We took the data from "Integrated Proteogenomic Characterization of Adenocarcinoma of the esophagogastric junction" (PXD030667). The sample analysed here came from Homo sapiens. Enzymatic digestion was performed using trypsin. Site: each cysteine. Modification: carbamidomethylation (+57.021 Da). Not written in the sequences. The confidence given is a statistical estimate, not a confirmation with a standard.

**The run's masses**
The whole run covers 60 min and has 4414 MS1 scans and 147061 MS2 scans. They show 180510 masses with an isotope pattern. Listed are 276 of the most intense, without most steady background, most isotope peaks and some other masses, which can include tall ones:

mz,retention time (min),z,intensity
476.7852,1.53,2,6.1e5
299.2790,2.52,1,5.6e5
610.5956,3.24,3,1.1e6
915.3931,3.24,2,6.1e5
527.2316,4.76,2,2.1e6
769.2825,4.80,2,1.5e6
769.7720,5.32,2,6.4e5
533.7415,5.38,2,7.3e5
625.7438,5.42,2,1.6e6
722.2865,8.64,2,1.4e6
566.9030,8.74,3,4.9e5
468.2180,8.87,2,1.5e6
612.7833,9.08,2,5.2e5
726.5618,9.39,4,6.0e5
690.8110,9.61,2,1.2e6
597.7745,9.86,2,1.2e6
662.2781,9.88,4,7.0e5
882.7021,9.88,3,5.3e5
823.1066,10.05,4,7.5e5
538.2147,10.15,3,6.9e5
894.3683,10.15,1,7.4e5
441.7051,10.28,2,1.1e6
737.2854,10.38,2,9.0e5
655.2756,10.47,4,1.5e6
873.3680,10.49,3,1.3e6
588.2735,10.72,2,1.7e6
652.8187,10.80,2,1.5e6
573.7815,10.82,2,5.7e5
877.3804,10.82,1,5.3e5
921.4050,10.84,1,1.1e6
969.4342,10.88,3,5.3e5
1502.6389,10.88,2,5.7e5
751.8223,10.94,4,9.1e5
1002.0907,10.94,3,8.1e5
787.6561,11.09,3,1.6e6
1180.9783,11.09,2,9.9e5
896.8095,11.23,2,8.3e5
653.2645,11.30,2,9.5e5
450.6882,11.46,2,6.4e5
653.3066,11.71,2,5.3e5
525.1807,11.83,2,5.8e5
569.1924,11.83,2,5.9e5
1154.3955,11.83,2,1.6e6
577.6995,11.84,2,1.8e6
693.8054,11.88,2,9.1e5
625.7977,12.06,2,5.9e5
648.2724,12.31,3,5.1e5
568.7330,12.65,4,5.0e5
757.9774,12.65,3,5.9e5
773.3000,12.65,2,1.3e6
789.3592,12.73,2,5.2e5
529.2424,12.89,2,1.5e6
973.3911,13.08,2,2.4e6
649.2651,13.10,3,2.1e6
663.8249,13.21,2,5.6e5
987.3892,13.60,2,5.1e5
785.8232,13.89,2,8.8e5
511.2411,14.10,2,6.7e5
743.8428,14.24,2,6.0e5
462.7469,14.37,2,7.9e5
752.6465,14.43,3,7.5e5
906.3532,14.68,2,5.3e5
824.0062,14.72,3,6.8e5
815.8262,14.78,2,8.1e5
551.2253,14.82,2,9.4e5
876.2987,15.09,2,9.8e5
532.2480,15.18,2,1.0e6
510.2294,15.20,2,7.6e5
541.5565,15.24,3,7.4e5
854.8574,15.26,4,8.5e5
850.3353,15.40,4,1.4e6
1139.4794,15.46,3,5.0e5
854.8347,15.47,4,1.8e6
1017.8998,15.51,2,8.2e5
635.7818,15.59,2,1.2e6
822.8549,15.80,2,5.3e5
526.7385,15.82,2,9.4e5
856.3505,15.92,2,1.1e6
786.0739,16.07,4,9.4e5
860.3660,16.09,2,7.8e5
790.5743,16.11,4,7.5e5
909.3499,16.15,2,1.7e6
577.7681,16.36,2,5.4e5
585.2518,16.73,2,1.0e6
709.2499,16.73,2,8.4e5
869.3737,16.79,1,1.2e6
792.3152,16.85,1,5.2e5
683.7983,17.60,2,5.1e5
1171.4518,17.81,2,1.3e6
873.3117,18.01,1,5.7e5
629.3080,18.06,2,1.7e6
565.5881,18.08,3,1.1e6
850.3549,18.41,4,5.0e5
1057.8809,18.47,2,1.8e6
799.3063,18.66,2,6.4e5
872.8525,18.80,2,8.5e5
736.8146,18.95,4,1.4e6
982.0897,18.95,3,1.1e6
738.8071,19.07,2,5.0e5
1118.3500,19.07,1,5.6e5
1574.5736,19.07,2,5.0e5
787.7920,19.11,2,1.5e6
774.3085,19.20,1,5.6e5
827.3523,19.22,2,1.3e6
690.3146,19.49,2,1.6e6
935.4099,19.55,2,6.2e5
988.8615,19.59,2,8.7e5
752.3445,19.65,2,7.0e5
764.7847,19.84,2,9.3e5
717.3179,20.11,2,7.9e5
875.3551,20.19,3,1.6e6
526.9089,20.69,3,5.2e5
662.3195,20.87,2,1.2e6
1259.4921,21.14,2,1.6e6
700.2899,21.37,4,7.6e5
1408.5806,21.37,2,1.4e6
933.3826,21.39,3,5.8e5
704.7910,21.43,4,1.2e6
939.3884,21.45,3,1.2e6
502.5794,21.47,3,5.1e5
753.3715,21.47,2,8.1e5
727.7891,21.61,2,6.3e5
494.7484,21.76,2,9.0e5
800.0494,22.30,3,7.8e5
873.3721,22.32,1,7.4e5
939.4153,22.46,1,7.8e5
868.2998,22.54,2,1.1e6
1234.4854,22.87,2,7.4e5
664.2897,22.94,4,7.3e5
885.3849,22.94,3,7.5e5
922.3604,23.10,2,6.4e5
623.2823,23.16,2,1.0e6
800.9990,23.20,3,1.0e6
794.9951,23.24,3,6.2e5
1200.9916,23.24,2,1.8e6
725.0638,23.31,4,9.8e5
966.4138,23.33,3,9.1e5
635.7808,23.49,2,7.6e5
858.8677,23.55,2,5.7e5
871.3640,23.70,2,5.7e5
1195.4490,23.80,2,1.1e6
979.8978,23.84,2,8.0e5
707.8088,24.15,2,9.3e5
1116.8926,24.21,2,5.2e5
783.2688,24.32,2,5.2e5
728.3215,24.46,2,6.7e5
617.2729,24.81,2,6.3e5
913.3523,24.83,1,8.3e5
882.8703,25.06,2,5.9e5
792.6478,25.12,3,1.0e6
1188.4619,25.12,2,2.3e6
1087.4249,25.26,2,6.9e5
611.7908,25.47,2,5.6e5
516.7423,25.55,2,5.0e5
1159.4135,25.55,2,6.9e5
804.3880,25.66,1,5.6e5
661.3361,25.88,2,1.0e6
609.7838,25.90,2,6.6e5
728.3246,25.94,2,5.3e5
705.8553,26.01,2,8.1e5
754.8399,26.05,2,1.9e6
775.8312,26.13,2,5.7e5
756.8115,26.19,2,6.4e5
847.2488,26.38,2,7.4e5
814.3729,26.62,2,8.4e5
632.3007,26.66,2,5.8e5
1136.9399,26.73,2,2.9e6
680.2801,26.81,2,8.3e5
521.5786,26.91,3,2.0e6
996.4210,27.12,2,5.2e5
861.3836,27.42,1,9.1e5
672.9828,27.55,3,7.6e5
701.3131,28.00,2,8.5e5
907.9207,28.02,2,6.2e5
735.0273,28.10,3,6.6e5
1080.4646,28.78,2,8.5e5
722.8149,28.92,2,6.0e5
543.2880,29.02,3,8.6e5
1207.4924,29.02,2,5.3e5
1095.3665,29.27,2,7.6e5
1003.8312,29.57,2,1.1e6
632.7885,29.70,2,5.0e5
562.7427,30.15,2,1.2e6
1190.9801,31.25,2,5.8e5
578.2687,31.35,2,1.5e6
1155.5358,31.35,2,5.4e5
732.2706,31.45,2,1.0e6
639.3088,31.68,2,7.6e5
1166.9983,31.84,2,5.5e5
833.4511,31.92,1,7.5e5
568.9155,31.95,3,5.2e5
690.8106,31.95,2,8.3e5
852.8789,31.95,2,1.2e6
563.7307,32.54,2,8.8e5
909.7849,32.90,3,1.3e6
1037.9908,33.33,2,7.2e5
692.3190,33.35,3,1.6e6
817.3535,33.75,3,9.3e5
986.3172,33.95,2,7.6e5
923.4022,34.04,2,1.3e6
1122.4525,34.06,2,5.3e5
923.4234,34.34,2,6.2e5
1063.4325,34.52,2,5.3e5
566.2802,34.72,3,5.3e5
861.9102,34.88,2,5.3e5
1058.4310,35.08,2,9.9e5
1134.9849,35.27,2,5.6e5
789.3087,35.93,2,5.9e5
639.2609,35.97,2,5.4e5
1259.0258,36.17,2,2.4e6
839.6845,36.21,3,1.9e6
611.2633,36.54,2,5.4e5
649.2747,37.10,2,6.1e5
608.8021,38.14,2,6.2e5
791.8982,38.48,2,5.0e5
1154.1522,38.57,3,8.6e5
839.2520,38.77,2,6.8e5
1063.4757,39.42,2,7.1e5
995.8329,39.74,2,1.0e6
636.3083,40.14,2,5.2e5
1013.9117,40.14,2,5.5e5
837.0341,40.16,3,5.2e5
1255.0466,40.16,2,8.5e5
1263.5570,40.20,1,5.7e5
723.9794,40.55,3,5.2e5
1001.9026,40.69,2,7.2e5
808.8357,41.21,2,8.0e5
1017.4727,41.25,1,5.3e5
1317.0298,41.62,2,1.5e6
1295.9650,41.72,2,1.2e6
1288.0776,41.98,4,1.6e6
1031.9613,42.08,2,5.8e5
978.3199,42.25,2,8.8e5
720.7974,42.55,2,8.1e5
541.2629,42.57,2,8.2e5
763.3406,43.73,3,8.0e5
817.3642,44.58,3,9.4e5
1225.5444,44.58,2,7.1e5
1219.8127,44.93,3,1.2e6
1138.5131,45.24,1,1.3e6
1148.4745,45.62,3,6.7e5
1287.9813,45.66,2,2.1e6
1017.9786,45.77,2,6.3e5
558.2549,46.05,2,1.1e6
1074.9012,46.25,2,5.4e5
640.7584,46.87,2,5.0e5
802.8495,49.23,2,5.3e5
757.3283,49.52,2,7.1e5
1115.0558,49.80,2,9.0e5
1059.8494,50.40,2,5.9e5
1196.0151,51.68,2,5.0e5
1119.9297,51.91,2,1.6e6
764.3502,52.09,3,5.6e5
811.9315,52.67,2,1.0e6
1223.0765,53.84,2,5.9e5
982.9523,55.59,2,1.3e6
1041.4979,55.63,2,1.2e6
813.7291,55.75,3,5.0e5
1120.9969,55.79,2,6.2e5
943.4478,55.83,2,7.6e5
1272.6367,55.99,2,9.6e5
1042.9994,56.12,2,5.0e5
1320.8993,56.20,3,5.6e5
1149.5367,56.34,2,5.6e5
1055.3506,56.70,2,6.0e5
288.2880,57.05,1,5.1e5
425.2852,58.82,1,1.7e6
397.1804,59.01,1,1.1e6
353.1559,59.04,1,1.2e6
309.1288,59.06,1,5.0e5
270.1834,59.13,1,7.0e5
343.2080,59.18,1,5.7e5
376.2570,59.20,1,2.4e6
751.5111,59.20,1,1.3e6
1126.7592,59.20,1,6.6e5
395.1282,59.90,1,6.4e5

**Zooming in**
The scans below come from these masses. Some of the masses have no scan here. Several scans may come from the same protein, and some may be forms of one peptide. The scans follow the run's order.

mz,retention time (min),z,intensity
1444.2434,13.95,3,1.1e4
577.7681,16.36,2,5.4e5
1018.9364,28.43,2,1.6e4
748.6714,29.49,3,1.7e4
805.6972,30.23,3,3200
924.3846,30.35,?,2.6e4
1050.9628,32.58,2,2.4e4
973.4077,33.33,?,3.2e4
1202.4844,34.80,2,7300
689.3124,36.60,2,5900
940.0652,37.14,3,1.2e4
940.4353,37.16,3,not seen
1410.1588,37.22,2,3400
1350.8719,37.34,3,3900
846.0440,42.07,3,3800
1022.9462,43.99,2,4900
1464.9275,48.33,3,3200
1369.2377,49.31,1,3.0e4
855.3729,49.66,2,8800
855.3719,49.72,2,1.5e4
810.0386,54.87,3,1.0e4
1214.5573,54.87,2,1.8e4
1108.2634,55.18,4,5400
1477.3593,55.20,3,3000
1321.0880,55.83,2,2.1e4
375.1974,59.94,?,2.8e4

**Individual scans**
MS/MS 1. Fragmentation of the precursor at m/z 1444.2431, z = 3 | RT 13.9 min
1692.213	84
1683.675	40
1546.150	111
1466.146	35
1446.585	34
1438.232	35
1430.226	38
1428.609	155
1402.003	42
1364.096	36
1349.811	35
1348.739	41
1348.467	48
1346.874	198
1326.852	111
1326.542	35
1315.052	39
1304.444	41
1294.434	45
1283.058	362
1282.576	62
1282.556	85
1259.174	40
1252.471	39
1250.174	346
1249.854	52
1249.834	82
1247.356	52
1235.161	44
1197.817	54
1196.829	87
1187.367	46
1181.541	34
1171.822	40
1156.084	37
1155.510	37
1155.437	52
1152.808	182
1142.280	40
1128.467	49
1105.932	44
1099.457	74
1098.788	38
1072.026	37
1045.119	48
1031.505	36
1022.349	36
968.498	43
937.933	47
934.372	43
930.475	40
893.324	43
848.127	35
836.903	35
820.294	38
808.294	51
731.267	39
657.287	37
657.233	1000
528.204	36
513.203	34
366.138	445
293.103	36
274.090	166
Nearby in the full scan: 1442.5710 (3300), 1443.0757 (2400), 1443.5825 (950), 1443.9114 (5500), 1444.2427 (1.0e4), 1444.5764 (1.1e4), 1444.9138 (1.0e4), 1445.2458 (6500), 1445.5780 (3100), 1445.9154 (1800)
Candidate: unassigned

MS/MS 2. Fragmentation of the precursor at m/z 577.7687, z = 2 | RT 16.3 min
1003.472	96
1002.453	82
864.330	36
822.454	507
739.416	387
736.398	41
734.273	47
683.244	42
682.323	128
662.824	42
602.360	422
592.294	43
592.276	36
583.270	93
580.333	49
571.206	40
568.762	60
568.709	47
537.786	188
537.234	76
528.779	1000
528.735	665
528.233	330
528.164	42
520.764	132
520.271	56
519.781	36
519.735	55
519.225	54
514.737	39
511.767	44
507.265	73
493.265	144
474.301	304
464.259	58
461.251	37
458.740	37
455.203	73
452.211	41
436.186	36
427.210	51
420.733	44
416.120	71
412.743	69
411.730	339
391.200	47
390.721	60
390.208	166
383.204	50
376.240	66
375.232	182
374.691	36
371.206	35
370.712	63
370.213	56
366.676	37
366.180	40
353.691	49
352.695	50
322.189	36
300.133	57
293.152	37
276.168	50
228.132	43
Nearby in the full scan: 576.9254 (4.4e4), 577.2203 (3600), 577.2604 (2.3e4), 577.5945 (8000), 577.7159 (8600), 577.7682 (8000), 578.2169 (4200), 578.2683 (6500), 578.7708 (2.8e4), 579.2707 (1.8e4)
Candidate: AYT(+79.97)HQVVTR
Probability correct: 99%
Also possible: none in contention
Source protein: Cyclin-dependent kinase 7 (CDK7, P50613)
Ions assigned: 228.132: internal QV, 276.168: y2, 370.213: y6++, 375.232: y3, 391.200: b7-H3PO4++, 411.730: y7-H3PO4++, 416.120: b3, 452.211: y7-NH3++, 455.203: b4-H3PO4, 464.259: internal HQVV, 474.301: y4, 493.265: y8-H3PO4++, 528.779: precursor-H3PO4++, 568.762: precursor-H2O++, 602.360: y5, 682.323: b6-H3PO4, 739.416: y6, 822.454: y7-H3PO4

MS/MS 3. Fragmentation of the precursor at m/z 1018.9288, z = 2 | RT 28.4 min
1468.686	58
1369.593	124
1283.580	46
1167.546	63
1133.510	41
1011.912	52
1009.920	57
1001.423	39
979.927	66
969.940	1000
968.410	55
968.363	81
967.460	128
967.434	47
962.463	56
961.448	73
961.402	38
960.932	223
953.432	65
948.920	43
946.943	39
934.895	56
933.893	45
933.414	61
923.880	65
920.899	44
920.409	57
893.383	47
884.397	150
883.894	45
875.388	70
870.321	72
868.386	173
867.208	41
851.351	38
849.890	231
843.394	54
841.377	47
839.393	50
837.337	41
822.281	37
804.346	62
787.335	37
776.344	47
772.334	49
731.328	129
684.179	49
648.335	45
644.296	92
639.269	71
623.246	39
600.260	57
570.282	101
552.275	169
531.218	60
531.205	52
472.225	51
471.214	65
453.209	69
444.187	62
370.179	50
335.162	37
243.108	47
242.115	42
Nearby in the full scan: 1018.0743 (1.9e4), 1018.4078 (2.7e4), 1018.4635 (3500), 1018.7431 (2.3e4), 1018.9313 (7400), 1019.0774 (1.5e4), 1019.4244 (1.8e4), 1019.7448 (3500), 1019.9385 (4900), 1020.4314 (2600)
Candidate: none found

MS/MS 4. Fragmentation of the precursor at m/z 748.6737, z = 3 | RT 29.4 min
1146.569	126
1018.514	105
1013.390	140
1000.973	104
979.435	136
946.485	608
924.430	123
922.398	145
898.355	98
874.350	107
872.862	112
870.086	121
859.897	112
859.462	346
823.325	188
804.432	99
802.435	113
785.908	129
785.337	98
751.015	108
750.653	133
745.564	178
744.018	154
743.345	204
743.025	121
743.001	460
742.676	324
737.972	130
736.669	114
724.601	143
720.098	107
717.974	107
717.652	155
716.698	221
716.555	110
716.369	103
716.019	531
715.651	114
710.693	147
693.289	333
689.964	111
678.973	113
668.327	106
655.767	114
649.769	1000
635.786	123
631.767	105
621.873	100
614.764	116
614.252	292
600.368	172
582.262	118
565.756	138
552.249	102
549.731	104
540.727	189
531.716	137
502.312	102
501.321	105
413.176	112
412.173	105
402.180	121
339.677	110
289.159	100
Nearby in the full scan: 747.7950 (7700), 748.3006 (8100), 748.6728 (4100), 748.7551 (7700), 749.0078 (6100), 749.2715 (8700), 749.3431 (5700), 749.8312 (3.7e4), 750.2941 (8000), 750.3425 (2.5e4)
Candidate: RRDS(+79.97)LDSSTEASGSDVVLGGR
Probability correct: 55%
Also possible: RRDSLDSS(+79.97)TEASGSDVVLGGR, 15%; RRDSLDS(+79.97)STEASGSDVVLGGR, 10%; RRDSLDSST(+79.97)EASGSDVVLGGR, 5%
Same sequence; the site is what is uncertain.
Source protein: TBC1 domain family member 30 (TBC1D30, Q9Y2I9)
Ions assigned, assuming the first: 289.159: y3, 412.173: b6++, 501.321: y5, 540.727: b9-H2O++, 549.731: b9++, 600.368: y6, 614.252: b10++, 649.769: b11++, 693.289: b12++, 716.019: precursor-H3PO4+++, 742.676: precursor-H2O+++, 743.001: precursor-NH3+++, 802.435: y8, 823.325: b6, 859.462: y9, 859.897: y18-H3PO4++, 946.485: y10, 1146.569: y12

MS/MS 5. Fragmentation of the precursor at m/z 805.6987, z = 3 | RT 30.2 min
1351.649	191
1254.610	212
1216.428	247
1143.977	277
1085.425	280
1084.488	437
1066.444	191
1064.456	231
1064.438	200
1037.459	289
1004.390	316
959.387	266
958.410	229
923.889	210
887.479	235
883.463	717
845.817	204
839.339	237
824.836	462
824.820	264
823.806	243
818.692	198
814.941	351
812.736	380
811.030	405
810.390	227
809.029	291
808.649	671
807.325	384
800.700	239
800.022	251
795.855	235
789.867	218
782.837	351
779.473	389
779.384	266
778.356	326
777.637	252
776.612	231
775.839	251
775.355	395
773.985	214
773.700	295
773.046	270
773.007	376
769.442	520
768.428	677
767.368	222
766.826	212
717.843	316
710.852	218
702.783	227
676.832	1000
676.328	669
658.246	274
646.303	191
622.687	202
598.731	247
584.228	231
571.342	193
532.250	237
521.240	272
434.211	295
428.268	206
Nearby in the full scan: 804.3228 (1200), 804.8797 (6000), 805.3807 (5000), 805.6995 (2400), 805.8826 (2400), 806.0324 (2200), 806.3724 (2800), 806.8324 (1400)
Candidate: TGRLS(+79.97)QDPEPDQQDPTLGGPAR
Probability correct: 55%
Also possible: T(+79.97)GRLSQDPEPDQQDPTLGGPAR, 15%
Same sequence; the site is what is uncertain.
Source protein: Signaling threshold-regulating transmembrane adapter 1 (SIT1, Q9Y3P8), if the peptide is right
Ions assigned, assuming the first: 428.268: b4, 584.228: internal PDQQD, 676.328: y13++, 676.832: y13++ isotope, 702.783: b12++, 717.843: b13-H3PO4++, 766.826: b13++, 768.428: y8, 773.046: precursor-H3PO4+++, 775.355: b14-H3PO4++, 800.022: precursor-NH3+++, 883.463: y9, 1064.438: b9, 1254.610: y12, 1351.649: y13

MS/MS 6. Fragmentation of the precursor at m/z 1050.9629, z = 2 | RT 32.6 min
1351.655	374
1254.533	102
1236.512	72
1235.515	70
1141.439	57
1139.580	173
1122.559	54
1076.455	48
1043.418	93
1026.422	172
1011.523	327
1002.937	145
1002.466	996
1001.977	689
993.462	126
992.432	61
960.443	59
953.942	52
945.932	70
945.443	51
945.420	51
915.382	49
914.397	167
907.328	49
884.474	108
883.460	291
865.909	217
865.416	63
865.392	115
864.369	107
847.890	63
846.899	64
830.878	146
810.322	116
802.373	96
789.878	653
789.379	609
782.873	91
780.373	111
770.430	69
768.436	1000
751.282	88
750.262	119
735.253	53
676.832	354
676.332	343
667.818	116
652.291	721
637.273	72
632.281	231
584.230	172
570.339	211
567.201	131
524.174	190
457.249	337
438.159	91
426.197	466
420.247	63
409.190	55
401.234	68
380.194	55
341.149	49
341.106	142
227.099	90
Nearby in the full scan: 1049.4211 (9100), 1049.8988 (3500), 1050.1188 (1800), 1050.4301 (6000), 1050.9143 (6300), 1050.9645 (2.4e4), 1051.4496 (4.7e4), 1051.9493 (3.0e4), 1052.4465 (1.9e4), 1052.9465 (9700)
Candidate: LS(+79.97)QDPEPDQQDPTLGGPAR
Probability correct: 99%
Also possible: none in contention
Source protein: Signaling threshold-regulating transmembrane adapter 1 (SIT1, Q9Y3P8)
Ions assigned: 426.197: b4-H3PO4, 457.249: y5, 524.174: b4, 570.339: y6, 584.230: internal PDQQD, 652.291: b6-H3PO4, 667.818: y13-NH3++, 676.332: y13++, 676.832: y13++ isotope, 750.262: b6, 768.436: y8, 780.373: y15-H2O++, 789.379: y15++, 789.878: y15++ isotope, 846.899: y16++, 864.369: b8-H3PO4, 883.460: y9, 945.443: y18-H3PO4++, 992.432: b9-H3PO4, 1001.977: precursor-H3PO4++, 1011.523: y10, 1122.559: y11-NH3, 1139.580: y11, 1235.515: b11-H3PO4, 1236.512: b11-H3PO4 isotope, 1351.655: y13

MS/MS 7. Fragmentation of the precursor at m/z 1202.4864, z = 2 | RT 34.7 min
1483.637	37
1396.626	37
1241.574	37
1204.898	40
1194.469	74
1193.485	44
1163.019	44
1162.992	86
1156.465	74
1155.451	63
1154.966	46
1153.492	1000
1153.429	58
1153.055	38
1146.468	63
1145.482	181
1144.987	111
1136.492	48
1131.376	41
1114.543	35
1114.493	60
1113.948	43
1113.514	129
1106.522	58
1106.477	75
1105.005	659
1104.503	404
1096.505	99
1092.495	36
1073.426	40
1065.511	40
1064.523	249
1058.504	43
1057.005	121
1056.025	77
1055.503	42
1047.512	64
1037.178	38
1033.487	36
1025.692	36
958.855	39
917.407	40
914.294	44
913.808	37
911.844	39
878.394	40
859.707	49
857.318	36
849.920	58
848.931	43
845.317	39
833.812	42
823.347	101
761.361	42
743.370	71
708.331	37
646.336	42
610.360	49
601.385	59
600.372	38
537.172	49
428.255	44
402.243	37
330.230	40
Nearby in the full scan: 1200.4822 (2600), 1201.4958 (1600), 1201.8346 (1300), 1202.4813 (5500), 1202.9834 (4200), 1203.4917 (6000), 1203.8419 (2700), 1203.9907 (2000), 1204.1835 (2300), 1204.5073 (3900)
Candidate: RRDS(+79.97)LDSSTEAS(+79.97)GS(+79.97)DVVLGGR
Probability correct: 10%
Also possible: RRDS(+79.97)LDSS(+79.97)TEASGS(+79.97)DVVLGGR, 10%; RRDS(+79.97)LDS(+79.97)STEASGS(+79.97)DVVLGGR, 10%; RRDS(+79.97)LDSS(+79.97)TEAS(+79.97)GSDVVLGGR, 5%
Same sequence; the site is what is uncertain.
Source protein: TBC1 domain family member 30 (TBC1D30, Q9Y2I9), if the peptide is right
Ions assigned, assuming the first: 402.243: y4, 600.372: y6, 708.331: b5, 823.347: b6, 1153.492: precursor-H3PO4++, 1193.485: precursor-H2O++, 1396.626: y14-H3PO4, 1483.637: y15-H3PO4

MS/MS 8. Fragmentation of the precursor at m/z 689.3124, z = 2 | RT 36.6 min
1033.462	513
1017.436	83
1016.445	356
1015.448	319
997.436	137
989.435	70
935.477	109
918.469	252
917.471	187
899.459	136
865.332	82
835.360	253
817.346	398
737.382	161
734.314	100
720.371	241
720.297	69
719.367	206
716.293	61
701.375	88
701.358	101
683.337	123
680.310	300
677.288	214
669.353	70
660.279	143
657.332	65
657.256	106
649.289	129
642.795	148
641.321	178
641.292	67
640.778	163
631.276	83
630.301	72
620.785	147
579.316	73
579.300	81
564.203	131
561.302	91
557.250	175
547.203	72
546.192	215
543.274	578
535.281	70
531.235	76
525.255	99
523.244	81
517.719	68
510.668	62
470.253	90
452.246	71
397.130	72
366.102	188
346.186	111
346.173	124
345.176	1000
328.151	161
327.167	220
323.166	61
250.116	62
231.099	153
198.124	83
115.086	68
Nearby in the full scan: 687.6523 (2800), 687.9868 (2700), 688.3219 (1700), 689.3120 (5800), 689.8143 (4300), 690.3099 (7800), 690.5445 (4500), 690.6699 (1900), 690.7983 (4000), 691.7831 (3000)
Candidate: unknown

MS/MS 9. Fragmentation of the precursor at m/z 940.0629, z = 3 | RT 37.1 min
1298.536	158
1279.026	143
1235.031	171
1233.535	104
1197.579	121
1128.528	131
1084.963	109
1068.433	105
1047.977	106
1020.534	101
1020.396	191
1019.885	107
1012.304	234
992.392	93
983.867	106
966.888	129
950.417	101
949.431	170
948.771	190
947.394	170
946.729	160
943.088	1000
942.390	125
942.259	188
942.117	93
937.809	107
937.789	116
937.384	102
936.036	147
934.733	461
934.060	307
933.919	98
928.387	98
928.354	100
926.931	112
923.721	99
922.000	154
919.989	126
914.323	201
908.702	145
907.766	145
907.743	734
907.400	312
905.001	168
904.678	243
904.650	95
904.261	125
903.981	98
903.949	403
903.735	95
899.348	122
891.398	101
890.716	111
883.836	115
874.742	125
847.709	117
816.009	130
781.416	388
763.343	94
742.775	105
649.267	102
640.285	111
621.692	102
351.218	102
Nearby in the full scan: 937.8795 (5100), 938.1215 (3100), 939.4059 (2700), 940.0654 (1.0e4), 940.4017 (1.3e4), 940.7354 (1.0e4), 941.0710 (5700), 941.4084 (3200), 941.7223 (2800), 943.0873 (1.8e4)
Candidate: S(+79.97)RS(+79.97)RS(+79.97)PTPPSSAGLGSNSAPPIPDSR
Probability correct: 15%
Also possible: S(+79.97)RSRS(+79.97)PT(+79.97)PPSSAGLGSNSAPPIPDSR, 15%; SRS(+79.97)RS(+79.97)PT(+79.97)PPSSAGLGSNSAPPIPDSR, 15%
Same sequence; the site is what is uncertain.
Source protein: Calcium homeostasis endoplasmic reticulum protein (CHERP, Q8IWX8), if the peptide is right
Ions assigned, assuming the first: 781.416: y7, 903.949: y19++, 907.400: precursor-H3PO4+++, 907.743: precursor-H3PO4+++ isotope, 914.323: b7-H3PO4, 934.060: precursor-H2O+++, 983.867: b18++, 1012.304: b7, 1197.579: y12, 1279.026: b24++

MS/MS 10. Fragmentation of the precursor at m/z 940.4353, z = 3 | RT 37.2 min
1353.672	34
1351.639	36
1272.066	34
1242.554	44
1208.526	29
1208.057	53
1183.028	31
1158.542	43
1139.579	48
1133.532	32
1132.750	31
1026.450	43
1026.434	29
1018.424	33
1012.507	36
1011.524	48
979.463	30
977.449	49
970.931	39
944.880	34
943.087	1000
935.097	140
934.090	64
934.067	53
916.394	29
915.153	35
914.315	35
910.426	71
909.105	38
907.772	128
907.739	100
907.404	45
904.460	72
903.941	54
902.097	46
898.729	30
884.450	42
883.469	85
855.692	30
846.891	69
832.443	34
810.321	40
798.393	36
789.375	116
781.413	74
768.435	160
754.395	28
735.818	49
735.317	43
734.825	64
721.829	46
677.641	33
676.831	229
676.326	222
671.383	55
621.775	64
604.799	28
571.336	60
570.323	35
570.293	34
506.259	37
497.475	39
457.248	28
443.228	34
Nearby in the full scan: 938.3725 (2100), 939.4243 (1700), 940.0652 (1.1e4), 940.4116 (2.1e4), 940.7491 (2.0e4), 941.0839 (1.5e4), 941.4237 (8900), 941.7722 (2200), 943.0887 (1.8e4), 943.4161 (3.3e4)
Against scan 6, the neutral mass is about 718.37 Da heavier. Recurring here: that scan's y8, y9, y10, y11, y13, y13++, y15++ and y16++. Moved by the same mass: scan 6's b4 to 1242.554 (b10 here).
Candidate: YLQTGRLS(+79.97)QDPEPDQQDPTLGGPAR
Probability correct: 90%
Also possible: YLQT(+79.97)GRLSQDPEPDQQDPTLGGPAR, 10%
Same sequence; the site is what is uncertain.
Source protein: Signaling threshold-regulating transmembrane adapter 1 (SIT1, Q9Y3P8)
Ions assigned, assuming the first: 457.248: y5, 506.259: b4, 570.293: y11++, 621.775: b10++, 671.383: y7, 676.326: y13++, 676.831: y13++ isotope, 734.825: b12++, 768.435: y8, 789.375: y15++, 846.891: y16++, 883.469: y9, 907.772: precursor-H3PO4+++, 977.449: b17-H3PO4++, 1011.524: y10, 1026.434: b17++, 1139.579: y11, 1208.057: y22++, 1242.554: b10, 1272.066: y23++, 1351.639: y13

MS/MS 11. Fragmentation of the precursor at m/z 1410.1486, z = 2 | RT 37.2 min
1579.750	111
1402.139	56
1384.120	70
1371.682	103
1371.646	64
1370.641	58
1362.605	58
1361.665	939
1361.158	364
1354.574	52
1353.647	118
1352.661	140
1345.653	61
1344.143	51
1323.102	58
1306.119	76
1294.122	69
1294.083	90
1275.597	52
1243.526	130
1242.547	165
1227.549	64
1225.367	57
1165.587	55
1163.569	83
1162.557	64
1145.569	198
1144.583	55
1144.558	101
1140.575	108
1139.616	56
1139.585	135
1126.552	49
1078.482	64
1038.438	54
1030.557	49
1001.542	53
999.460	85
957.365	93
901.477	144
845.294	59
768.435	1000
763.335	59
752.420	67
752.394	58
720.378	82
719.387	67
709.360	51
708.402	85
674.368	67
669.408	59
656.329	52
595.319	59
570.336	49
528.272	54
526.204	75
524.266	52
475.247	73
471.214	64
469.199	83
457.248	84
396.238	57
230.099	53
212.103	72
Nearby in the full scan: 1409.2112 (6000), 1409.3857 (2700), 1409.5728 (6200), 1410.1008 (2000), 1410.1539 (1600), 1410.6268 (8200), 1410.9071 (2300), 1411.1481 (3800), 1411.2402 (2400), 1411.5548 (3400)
The same neutral mass as scan 10, in a different charge state and at about the same time. Shared peaks include scan 10's b10, y5, y8 and y11.
Candidate: YLQTGRLS(+79.97)QDPEPDQQDPTLGGPAR
Probability correct: 85%
Also possible: YLQT(+79.97)GRLSQDPEPDQQDPTLGGPAR, 5%
Same sequence; the site is what is uncertain.
Source protein: Signaling threshold-regulating transmembrane adapter 1 (SIT1, Q9Y3P8)
Ions assigned, assuming the first: 212.103: internal GGP, 457.248: y5, 570.336: y6, 719.387: b6, 768.435: y8, 901.477: b8-H3PO4, 999.460: b8, 1139.585: y11, 1144.583: b10-H3PO4, 1242.547: b10, 1323.102: b24++, 1361.158: precursor-H3PO4++, 1361.665: precursor-H3PO4++ isotope

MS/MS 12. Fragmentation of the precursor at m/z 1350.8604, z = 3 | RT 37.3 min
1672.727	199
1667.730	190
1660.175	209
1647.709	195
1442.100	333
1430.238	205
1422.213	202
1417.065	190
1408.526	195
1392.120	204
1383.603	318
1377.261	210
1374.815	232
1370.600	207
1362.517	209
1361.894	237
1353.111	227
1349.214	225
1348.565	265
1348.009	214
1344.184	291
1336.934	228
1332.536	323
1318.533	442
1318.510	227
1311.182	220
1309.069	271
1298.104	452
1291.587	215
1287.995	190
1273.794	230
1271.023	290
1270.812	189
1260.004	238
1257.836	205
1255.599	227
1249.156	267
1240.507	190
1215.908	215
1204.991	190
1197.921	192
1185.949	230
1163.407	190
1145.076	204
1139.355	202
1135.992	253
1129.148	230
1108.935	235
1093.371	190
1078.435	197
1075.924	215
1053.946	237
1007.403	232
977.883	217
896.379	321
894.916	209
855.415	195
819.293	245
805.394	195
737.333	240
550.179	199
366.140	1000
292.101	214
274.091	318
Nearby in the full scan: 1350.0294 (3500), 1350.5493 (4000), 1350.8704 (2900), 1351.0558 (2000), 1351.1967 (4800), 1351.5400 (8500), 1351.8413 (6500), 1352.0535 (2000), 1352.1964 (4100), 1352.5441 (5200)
Candidate: no reliable match

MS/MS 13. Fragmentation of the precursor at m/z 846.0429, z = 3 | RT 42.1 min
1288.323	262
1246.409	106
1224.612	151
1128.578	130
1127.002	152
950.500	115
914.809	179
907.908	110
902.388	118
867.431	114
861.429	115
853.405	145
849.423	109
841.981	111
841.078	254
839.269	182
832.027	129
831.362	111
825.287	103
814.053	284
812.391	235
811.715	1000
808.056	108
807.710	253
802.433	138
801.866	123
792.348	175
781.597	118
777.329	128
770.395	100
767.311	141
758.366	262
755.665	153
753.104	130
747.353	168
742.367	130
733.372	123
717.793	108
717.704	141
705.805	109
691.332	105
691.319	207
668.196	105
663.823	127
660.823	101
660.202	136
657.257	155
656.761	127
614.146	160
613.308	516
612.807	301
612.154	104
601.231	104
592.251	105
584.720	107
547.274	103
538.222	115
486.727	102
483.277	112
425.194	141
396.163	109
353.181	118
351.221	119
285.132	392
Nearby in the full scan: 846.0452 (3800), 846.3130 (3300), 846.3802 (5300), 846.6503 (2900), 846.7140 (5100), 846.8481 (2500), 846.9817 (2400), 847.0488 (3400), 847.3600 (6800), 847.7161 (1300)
Candidate: no confident match

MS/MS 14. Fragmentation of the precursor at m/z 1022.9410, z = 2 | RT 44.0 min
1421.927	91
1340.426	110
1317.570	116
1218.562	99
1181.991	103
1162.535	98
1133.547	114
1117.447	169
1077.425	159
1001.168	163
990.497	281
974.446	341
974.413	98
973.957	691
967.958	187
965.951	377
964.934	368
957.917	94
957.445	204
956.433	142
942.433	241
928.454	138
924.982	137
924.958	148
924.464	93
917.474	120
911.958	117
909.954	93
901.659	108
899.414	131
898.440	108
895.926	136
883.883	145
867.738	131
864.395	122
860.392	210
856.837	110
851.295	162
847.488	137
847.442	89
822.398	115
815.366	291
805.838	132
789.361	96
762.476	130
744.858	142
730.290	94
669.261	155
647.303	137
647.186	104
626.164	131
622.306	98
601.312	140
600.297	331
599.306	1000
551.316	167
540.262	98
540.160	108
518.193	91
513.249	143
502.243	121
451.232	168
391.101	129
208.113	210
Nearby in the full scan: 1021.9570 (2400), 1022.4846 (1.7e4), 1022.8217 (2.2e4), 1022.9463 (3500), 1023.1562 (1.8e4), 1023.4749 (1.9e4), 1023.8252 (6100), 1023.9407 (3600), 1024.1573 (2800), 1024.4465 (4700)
Candidate: S(+79.97)SPKS(+79.97)EIEVISEPPEEK
Probability correct: 40%
Also possible: S(+79.97)S(+79.97)PKSEIEVISEPPEEK, 25%; SS(+79.97)PKS(+79.97)EIEVISEPPEEK, 20%
Same sequence; the site is what is uncertain.
Source protein: SLIT-ROBO Rho GTPase-activating protein 2 (SRGAP2, O75044)
Ions assigned, assuming the first: 502.243: y4, 599.306: y5, 647.186: b5, 815.366: y7, 895.926: y15++, 928.454: y8, 973.957: precursor-H3PO4++

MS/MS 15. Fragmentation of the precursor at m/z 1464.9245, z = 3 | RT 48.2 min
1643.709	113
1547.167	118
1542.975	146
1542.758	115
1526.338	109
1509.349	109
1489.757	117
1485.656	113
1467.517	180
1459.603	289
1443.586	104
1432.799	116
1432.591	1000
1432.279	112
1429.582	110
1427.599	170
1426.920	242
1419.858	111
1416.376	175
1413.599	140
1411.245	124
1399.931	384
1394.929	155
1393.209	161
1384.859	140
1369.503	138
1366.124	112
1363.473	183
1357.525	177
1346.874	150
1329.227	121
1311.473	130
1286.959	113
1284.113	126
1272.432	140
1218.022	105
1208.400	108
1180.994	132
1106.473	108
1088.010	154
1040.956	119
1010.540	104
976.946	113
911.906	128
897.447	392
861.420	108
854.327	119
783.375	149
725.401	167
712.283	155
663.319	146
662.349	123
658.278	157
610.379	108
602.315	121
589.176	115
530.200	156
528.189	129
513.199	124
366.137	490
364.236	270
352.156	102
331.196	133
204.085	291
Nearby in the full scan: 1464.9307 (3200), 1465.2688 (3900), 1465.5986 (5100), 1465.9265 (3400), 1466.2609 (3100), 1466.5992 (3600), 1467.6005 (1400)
Candidate: IIHFVDGDIM(+15.99)EEYS(+79.97)TEEEEEEEKEEQS(+79.97)TNSTLDPSK
Probability correct: 10%
Also possible: IIHFVDGDIM(+15.99)EEY(+79.97)STEEEEEEEKEEQS(+79.97)TNSTLDPSK, 5%; IIHFVDGDIM(+15.99)EEYS(+79.97)TEEEEEEEKEEQST(+79.97)NSTLDPSK, 5%; IIHFVDGDIM(+15.99)EEYS(+79.97)TEEEEEEEKEEQSTNS(+79.97)TLDPSK, 5%
Same sequence; the site is what is uncertain.
Source protein: Protein FAM177B (FAM177B, A6PVY3), if the peptide is right
Ions assigned, assuming the first: 331.196: y3, 364.236: b3, 610.379: b5, 725.401: b6, 861.420: y8, 897.447: b8, 1010.540: b9, 1432.279: precursor-H3PO4+++, 1643.709: y14

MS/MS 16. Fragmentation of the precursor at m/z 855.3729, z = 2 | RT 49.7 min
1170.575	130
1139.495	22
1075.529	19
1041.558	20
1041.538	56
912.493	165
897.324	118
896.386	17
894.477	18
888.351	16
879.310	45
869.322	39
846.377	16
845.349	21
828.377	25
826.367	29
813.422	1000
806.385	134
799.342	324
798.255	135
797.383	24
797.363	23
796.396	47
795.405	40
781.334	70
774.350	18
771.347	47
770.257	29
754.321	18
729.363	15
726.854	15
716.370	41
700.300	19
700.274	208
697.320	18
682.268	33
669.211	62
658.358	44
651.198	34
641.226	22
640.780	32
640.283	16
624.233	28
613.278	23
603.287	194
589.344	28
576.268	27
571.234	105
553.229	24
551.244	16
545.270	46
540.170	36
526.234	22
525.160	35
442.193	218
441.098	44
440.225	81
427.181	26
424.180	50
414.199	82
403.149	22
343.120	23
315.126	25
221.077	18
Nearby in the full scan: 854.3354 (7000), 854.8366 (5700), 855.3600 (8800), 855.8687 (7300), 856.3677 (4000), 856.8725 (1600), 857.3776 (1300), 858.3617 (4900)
Candidate: SGES(+79.97)VEEVPLYGNLH
Probability correct: 85%
Also possible: S(+79.97)GESVEEVPLYGNLH, 10%
Same sequence; the site is what is uncertain.
Source protein: Signaling threshold-regulating transmembrane adapter 1 (SIT1, Q9Y3P8)
Ions assigned, assuming the first: 343.120: b4-H3PO4, 440.225: y4, 441.098: b4, 442.193: b5-H3PO4, 525.160: internal ES(+79.97)VE, 540.170: b5, 545.270: internal PLYGN, 571.234: b6-H3PO4, 603.287: y5, 651.198: b6-H2O, 658.358: internal PLYGNL, 669.211: b6, 700.274: b7-H3PO4, 716.370: y6, 770.257: a7, 774.350: y13-H2O++, 796.396: y7-NH3, 798.255: b7, 799.342: b8-H3PO4, 806.385: precursor-H3PO4++, 813.422: y7, 846.377: precursor-H2O++, 869.322: a8, 879.310: b8-H2O, 897.324: b8, 912.493: y8, 1041.538: y9, 1170.575: y10

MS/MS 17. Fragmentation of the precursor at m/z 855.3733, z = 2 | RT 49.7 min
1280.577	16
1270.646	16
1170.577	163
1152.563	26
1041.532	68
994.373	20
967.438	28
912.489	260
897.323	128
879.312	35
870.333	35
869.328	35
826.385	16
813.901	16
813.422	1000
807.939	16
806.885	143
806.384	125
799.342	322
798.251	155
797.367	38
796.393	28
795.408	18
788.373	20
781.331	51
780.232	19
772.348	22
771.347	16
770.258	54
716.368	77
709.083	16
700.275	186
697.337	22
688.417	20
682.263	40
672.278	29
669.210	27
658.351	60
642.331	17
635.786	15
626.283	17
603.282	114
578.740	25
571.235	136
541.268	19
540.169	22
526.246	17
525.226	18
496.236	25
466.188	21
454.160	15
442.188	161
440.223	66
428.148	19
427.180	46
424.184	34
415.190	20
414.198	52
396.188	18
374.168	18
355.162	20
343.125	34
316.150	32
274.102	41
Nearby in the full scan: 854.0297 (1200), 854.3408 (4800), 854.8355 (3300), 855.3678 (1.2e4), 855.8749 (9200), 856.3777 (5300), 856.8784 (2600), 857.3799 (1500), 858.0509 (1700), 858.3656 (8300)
The same precursor as scan 16 and at about the same time. The peaks in common include that scan's b8, y4, y5, y6, y7, y8, y9 and y10.
Candidate: SGES(+79.97)VEEVPLYGNLH
Probability correct: 95%
Also possible: S(+79.97)GESVEEVPLYGNLH, 5%
Same sequence; the site is what is uncertain.
Source protein: Signaling threshold-regulating transmembrane adapter 1 (SIT1, Q9Y3P8)
Ions assigned, assuming the first: 274.102: b3, 343.125: b4-H3PO4, 440.223: y4, 442.188: b5-H3PO4, 540.169: b5, 571.235: b6-H3PO4, 603.282: y5, 658.351: internal PLYGNL, 669.210: b6, 700.275: b7-H3PO4, 716.368: y6, 770.258: a7, 796.393: y7-NH3, 798.251: b7, 799.342: b8-H3PO4, 806.384: precursor-H3PO4++, 806.885: precursor-H3PO4++ isotope, 813.422: y7, 869.328: a8, 870.333: a8 isotope, 879.312: b8-H2O, 897.323: b8, 912.489: y8, 994.373: b9, 1041.532: y9, 1152.563: y10-H2O, 1170.577: y10

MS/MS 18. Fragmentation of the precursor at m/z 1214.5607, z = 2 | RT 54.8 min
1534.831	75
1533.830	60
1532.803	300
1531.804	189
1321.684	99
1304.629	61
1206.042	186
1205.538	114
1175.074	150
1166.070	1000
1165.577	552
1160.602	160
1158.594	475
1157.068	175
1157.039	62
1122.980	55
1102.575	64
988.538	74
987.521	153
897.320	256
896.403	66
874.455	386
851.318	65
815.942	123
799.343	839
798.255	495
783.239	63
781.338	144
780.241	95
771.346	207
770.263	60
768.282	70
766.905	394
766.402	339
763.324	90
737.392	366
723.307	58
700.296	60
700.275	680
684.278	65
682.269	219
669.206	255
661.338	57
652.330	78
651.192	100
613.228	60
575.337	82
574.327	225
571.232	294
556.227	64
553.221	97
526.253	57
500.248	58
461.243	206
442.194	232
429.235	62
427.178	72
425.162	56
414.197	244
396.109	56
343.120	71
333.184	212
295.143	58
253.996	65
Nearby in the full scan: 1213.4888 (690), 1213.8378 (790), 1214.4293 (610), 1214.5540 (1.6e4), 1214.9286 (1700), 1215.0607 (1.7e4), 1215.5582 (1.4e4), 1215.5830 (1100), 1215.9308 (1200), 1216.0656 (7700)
Against scan 17, the neutral mass is about 718.37 Da heavier. Shared peaks include that scan's b6, b7 and b8. Moved by the same mass: that scan's y4 to 1158.594 (y10 here), y5 to 1321.684 (y11 here), y7 to 1531.804 (y13 here).
Candidate: S(+79.97)GESVEEVPLYGNLHYLQTGR
Probability correct: 55%
Also possible: SGES(+79.97)VEEVPLYGNLHYLQTGR, 45%
Same sequence; the site is what is uncertain.
Source protein: Signaling threshold-regulating transmembrane adapter 1 (SIT1, Q9Y3P8)
Ions assigned, assuming the first: 333.184: y3, 343.120: b4-H3PO4, 442.194: b5-H3PO4, 461.243: y4, 571.232: b6-H3PO4, 574.327: y5, 651.192: b6-H2O, 652.330: y11-H2O++, 661.338: y11++, 669.206: b6, 700.275: b7-H3PO4, 737.392: y6, 766.402: y13++, 766.905: y13++ isotope, 770.263: a7, 780.241: b7-H2O, 798.255: b7, 799.343: b8-H3PO4, 815.942: y14++, 874.455: y7, 896.403: b9-H3PO4, 897.320: b8, 987.521: y8, 1102.575: y19++, 1158.594: y10, 1165.577: precursor-H3PO4++, 1166.070: precursor-H3PO4++ isotope, 1205.538: precursor-H2O++, 1206.042: precursor-NH3++, 1304.629: y11-NH3, 1321.684: y11, 1531.804: y13, 1532.803: y13 isotope

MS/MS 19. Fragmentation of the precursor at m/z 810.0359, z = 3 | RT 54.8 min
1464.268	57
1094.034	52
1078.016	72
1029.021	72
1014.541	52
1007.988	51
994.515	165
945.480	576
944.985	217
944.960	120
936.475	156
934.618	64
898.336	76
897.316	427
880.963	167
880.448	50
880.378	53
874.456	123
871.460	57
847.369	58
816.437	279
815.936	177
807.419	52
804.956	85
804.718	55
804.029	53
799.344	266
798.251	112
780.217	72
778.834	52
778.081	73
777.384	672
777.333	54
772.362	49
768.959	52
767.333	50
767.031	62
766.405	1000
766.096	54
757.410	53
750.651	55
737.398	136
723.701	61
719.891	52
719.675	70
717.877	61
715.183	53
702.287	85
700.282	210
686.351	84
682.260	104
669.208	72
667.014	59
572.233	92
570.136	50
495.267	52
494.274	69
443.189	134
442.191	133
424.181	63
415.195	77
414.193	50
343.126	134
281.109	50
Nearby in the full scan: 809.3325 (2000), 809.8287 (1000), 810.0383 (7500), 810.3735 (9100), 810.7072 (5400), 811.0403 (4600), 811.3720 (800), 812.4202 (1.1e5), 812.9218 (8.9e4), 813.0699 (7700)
Against scan 17, the neutral mass is about 718.35 Da heavier. The peaks in common include that scan's b6, b7 and b8.
Candidate: SGES(+79.97)VEEVPLYGNLHYLQTGR
Probability correct: 75%
Also possible: S(+79.97)GESVEEVPLYGNLHYLQTGR, 25%
Same sequence; the site is what is uncertain.
Source protein: Signaling threshold-regulating transmembrane adapter 1 (SIT1, Q9Y3P8)
Ions assigned, assuming the first: 343.126: b4-H3PO4, 442.191: b5-H3PO4, 494.274: y8++, 669.208: b6, 700.282: b7-H3PO4, 717.877: y12++, 737.398: y6, 757.410: y13-H2O++, 766.405: y13++, 777.384: precursor-H3PO4+++, 798.251: b7, 799.344: b8-H3PO4, 804.029: precursor-H2O+++, 807.419: y14-NH3++, 815.936: y14++, 816.437: y14++ isotope, 871.460: y15-H2O++, 874.456: y7, 880.448: y15++, 897.316: b8, 936.475: y16-NH3++, 944.985: y16++, 994.515: y17++, 1029.021: y18-H3PO4++, 1078.016: y18++

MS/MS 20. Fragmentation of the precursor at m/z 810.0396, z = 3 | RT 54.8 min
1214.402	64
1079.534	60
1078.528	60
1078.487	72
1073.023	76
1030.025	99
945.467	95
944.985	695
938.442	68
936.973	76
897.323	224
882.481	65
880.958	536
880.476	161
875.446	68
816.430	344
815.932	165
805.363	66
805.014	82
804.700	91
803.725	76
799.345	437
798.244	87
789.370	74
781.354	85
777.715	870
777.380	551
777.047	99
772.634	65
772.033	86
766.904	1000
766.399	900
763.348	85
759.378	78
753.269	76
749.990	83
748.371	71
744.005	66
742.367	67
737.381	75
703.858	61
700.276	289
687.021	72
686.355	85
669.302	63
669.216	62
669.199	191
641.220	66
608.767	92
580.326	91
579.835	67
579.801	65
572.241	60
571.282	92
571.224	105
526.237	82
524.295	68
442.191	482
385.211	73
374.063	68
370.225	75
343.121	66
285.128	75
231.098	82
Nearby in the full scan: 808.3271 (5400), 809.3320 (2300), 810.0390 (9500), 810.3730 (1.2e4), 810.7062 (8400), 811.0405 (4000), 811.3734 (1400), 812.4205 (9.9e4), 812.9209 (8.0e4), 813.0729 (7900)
Compared with scan 17, this peptide measures about 718.36 Da heavier. Recurring here: that scan's b6, b7 and b8.
Candidate: S(+79.97)GESVEEVPLYGNLHYLQTGR
Probability correct: 75%
Also possible: SGES(+79.97)VEEVPLYGNLHYLQTGR, 15%
Same sequence; the site is what is uncertain.
Source protein: Signaling threshold-regulating transmembrane adapter 1 (SIT1, Q9Y3P8)
Ions assigned, assuming the first: 343.121: b4-H3PO4, 442.191: b5-H3PO4, 571.224: b6-H3PO4, 571.282: y10-NH3++, 579.801: y10++, 669.216: b6, 700.276: b7-H3PO4, 737.381: y6, 766.399: y13++, 766.904: y13++ isotope, 777.380: precursor-H3PO4+++, 777.715: precursor-H3PO4+++ isotope, 798.244: b7, 799.345: b8-H3PO4, 815.932: y14++, 880.476: y15++, 897.323: b8, 944.985: y16++, 1078.528: b20-H3PO4++

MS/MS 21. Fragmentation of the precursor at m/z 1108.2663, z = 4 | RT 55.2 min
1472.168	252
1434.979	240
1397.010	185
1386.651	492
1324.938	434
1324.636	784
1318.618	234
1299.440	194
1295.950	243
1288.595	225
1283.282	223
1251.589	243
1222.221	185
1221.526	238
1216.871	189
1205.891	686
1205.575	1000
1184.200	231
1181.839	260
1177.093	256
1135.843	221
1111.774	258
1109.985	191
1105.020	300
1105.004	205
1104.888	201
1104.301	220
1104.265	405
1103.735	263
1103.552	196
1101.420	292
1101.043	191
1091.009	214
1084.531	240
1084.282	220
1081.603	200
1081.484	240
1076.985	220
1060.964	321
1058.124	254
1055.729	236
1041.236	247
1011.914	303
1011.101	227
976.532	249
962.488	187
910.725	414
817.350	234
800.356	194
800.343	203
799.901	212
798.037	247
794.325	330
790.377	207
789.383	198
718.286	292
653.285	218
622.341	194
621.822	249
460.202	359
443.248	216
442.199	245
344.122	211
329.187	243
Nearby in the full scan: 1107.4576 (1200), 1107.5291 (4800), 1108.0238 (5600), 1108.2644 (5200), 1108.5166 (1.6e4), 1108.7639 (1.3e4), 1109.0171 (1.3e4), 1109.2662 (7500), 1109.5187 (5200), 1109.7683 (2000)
Candidate: SGESVEEVPLYGNLHY(+79.97)LQTGRLSQDPEPDQQDPTLGGPAR
Probability correct: 30%
Also possible: SGESVEEVPLY(+79.97)GNLHYLQTGRLSQDPEPDQQDPTLGGPAR, 25%
Same sequence; the site is what is uncertain.
Source protein: Signaling threshold-regulating transmembrane adapter 1 (SIT1, Q9Y3P8), if the peptide is right
Ions assigned, assuming the first: 442.199: b5-H2O, 460.202: b5, 718.286: b7, 789.383: y15++, 817.350: b8, 1205.575: b21++, 1221.526: b32+++

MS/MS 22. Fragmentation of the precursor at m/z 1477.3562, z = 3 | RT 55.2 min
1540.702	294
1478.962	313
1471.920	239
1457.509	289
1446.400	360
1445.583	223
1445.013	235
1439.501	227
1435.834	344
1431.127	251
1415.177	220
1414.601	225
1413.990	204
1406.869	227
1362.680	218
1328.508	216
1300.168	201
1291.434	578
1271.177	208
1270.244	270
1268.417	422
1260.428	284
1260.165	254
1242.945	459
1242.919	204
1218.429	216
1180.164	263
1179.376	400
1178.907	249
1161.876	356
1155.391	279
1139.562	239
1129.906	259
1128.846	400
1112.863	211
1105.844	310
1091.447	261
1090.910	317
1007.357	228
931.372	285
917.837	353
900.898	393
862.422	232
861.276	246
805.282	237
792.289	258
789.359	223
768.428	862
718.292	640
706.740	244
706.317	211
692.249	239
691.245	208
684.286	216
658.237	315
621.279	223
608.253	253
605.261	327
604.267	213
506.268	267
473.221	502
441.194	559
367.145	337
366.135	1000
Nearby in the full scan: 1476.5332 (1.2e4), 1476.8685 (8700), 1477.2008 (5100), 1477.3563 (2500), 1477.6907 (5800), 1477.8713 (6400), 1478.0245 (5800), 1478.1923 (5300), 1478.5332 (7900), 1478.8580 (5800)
Candidate: S(+79.97)GESVEEVPLYGNLHYLQTGRLSQDPEPDQQDPTLGGPAR
Probability correct: 30%
Also possible: SGESVEEVPLY(+79.97)GNLHYLQTGRLSQDPEPDQQDPTLGGPAR, 10%; SGESVEEVPLYGNLHYLQTGRLS(+79.97)QDPEPDQQDPTLGGPAR, 5%; SGESVEEVPLYGNLHY(+79.97)LQTGRLSQDPEPDQQDPTLGGPAR, 5%
Same sequence; the site is what is uncertain.
Source protein: Signaling threshold-regulating transmembrane adapter 1 (SIT1, Q9Y3P8), if the peptide is right
Ions assigned, assuming the first: 506.268: y10++, 768.428: y8, 1139.562: y11

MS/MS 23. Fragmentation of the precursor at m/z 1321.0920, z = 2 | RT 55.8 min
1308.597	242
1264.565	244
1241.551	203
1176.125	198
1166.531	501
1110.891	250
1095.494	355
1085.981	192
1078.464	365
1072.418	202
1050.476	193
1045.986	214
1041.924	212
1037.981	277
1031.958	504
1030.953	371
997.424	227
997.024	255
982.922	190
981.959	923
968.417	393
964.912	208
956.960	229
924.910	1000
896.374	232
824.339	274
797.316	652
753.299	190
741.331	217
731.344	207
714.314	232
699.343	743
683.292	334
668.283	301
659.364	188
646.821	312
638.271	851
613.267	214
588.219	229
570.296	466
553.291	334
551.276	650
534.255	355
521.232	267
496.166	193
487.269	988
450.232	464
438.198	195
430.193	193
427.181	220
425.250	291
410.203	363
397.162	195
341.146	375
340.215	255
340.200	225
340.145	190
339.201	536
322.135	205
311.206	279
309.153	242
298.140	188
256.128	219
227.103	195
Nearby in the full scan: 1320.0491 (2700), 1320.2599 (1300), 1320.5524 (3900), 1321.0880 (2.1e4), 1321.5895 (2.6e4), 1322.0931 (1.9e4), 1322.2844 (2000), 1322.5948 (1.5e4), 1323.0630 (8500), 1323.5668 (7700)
Candidate: (+42.01)-AEPLQPDPGAAEDAAAQAVET(+79.97)PGWK
Probability correct: 99%
Also possible: none in contention
Source protein: Heme-binding protein 2 (HEBP2, Q9Y5Z4)
Ions assigned: 322.135: b3-H2O, 339.201: internal PLQ, 340.145: b3, 341.146: internal QPD, 438.198: internal QPDP, 487.269: y4, 570.296: y5-H3PO4, 668.283: y5, 699.343: y6-H3PO4, 797.316: y6, 896.374: y7, 924.910: y18++, 981.959: y20-H3PO4++, 1030.953: y20++, 1045.986: y21-H3PO4++, 1078.464: y9-NH3, 1085.981: y21-H2O++, 1095.494: y9, 1166.531: y10, 1264.565: y24++, 1308.597: y12

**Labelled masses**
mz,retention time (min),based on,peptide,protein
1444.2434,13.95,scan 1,unassigned,-
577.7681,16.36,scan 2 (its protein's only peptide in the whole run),AYT(+79.97)HQVVTR,CDK7 (rests on one peptide)
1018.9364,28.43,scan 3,unassigned,-
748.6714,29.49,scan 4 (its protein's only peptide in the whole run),RRDS(+79.97)LDSSTEASGSDVVLGGR (site uncertain),TBC1D30 (rests on one peptide)
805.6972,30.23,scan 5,TGRLS(+79.97)QDPEPDQQDPTLGGPAR (uncertain),"SIT1, if the peptide is right"
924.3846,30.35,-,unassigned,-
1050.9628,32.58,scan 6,LS(+79.97)QDPEPDQQDPTLGGPAR,SIT1
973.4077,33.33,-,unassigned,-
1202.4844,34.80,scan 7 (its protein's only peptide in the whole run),RRDS(+79.97)LDSSTEAS(+79.97)GS(+79.97)DVVLGGR (only a guess),"TBC1D30, if the peptide is right (rests on one peptide)"
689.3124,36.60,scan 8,unassigned,-
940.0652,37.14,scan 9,S(+79.97)RS(+79.97)RS(+79.97)PTPPSSAGLGSNSAPPIPDSR (only a guess),"CHERP, if the peptide is right"
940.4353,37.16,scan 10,YLQTGRLS(+79.97)QDPEPDQQDPTLGGPAR (site uncertain),SIT1
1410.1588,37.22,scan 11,YLQTGRLS(+79.97)QDPEPDQQDPTLGGPAR (site uncertain),SIT1
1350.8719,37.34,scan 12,unassigned,-
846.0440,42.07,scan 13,unassigned,-
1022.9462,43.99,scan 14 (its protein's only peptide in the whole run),S(+79.97)SPKS(+79.97)EIEVISEPPEEK (site uncertain),SRGAP2 (rests on one peptide)
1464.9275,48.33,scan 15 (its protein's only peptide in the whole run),IIHFVDGDIM(+15.99)EEYS(+79.97)TEEEEEEEKEEQS(+79.97)TNSTLDPSK (only a guess),"FAM177B, if the peptide is right (rests on one peptide)"
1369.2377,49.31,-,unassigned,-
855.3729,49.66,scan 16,SGES(+79.97)VEEVPLYGNLH (site uncertain),SIT1
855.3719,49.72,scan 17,SGES(+79.97)VEEVPLYGNLH (site uncertain),SIT1
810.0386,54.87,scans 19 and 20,S(+79.97)GESVEEVPLYGNLHYLQTGR (site uncertain),SIT1
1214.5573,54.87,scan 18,S(+79.97)GESVEEVPLYGNLHYLQTGR (site uncertain),SIT1
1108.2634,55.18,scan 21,SGESVEEVPLYGNLHY(+79.97)LQTGRLSQDPEPDQQDPTLGGPAR (only a guess),"SIT1, if the peptide is right"
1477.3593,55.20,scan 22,S(+79.97)GESVEEVPLYGNLHYLQTGRLSQDPEPDQQDPTLGGPAR (only a guess),"SIT1, if the peptide is right"
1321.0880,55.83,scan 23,(+42.01)-AEPLQPDPGAAEDAAAQAVET(+79.97)PGWK,HEBP2
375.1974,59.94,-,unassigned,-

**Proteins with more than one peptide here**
- Scans 6, 10, 11, 16, 17, 18, 19 and 20: 4 peptides of Signaling threshold-regulating transmembrane adapter 1 (SIT1, Q9Y3P8). These scans cover residues 80-119 of its 196 residues. Scans 5, 21 and 22 may belong here too.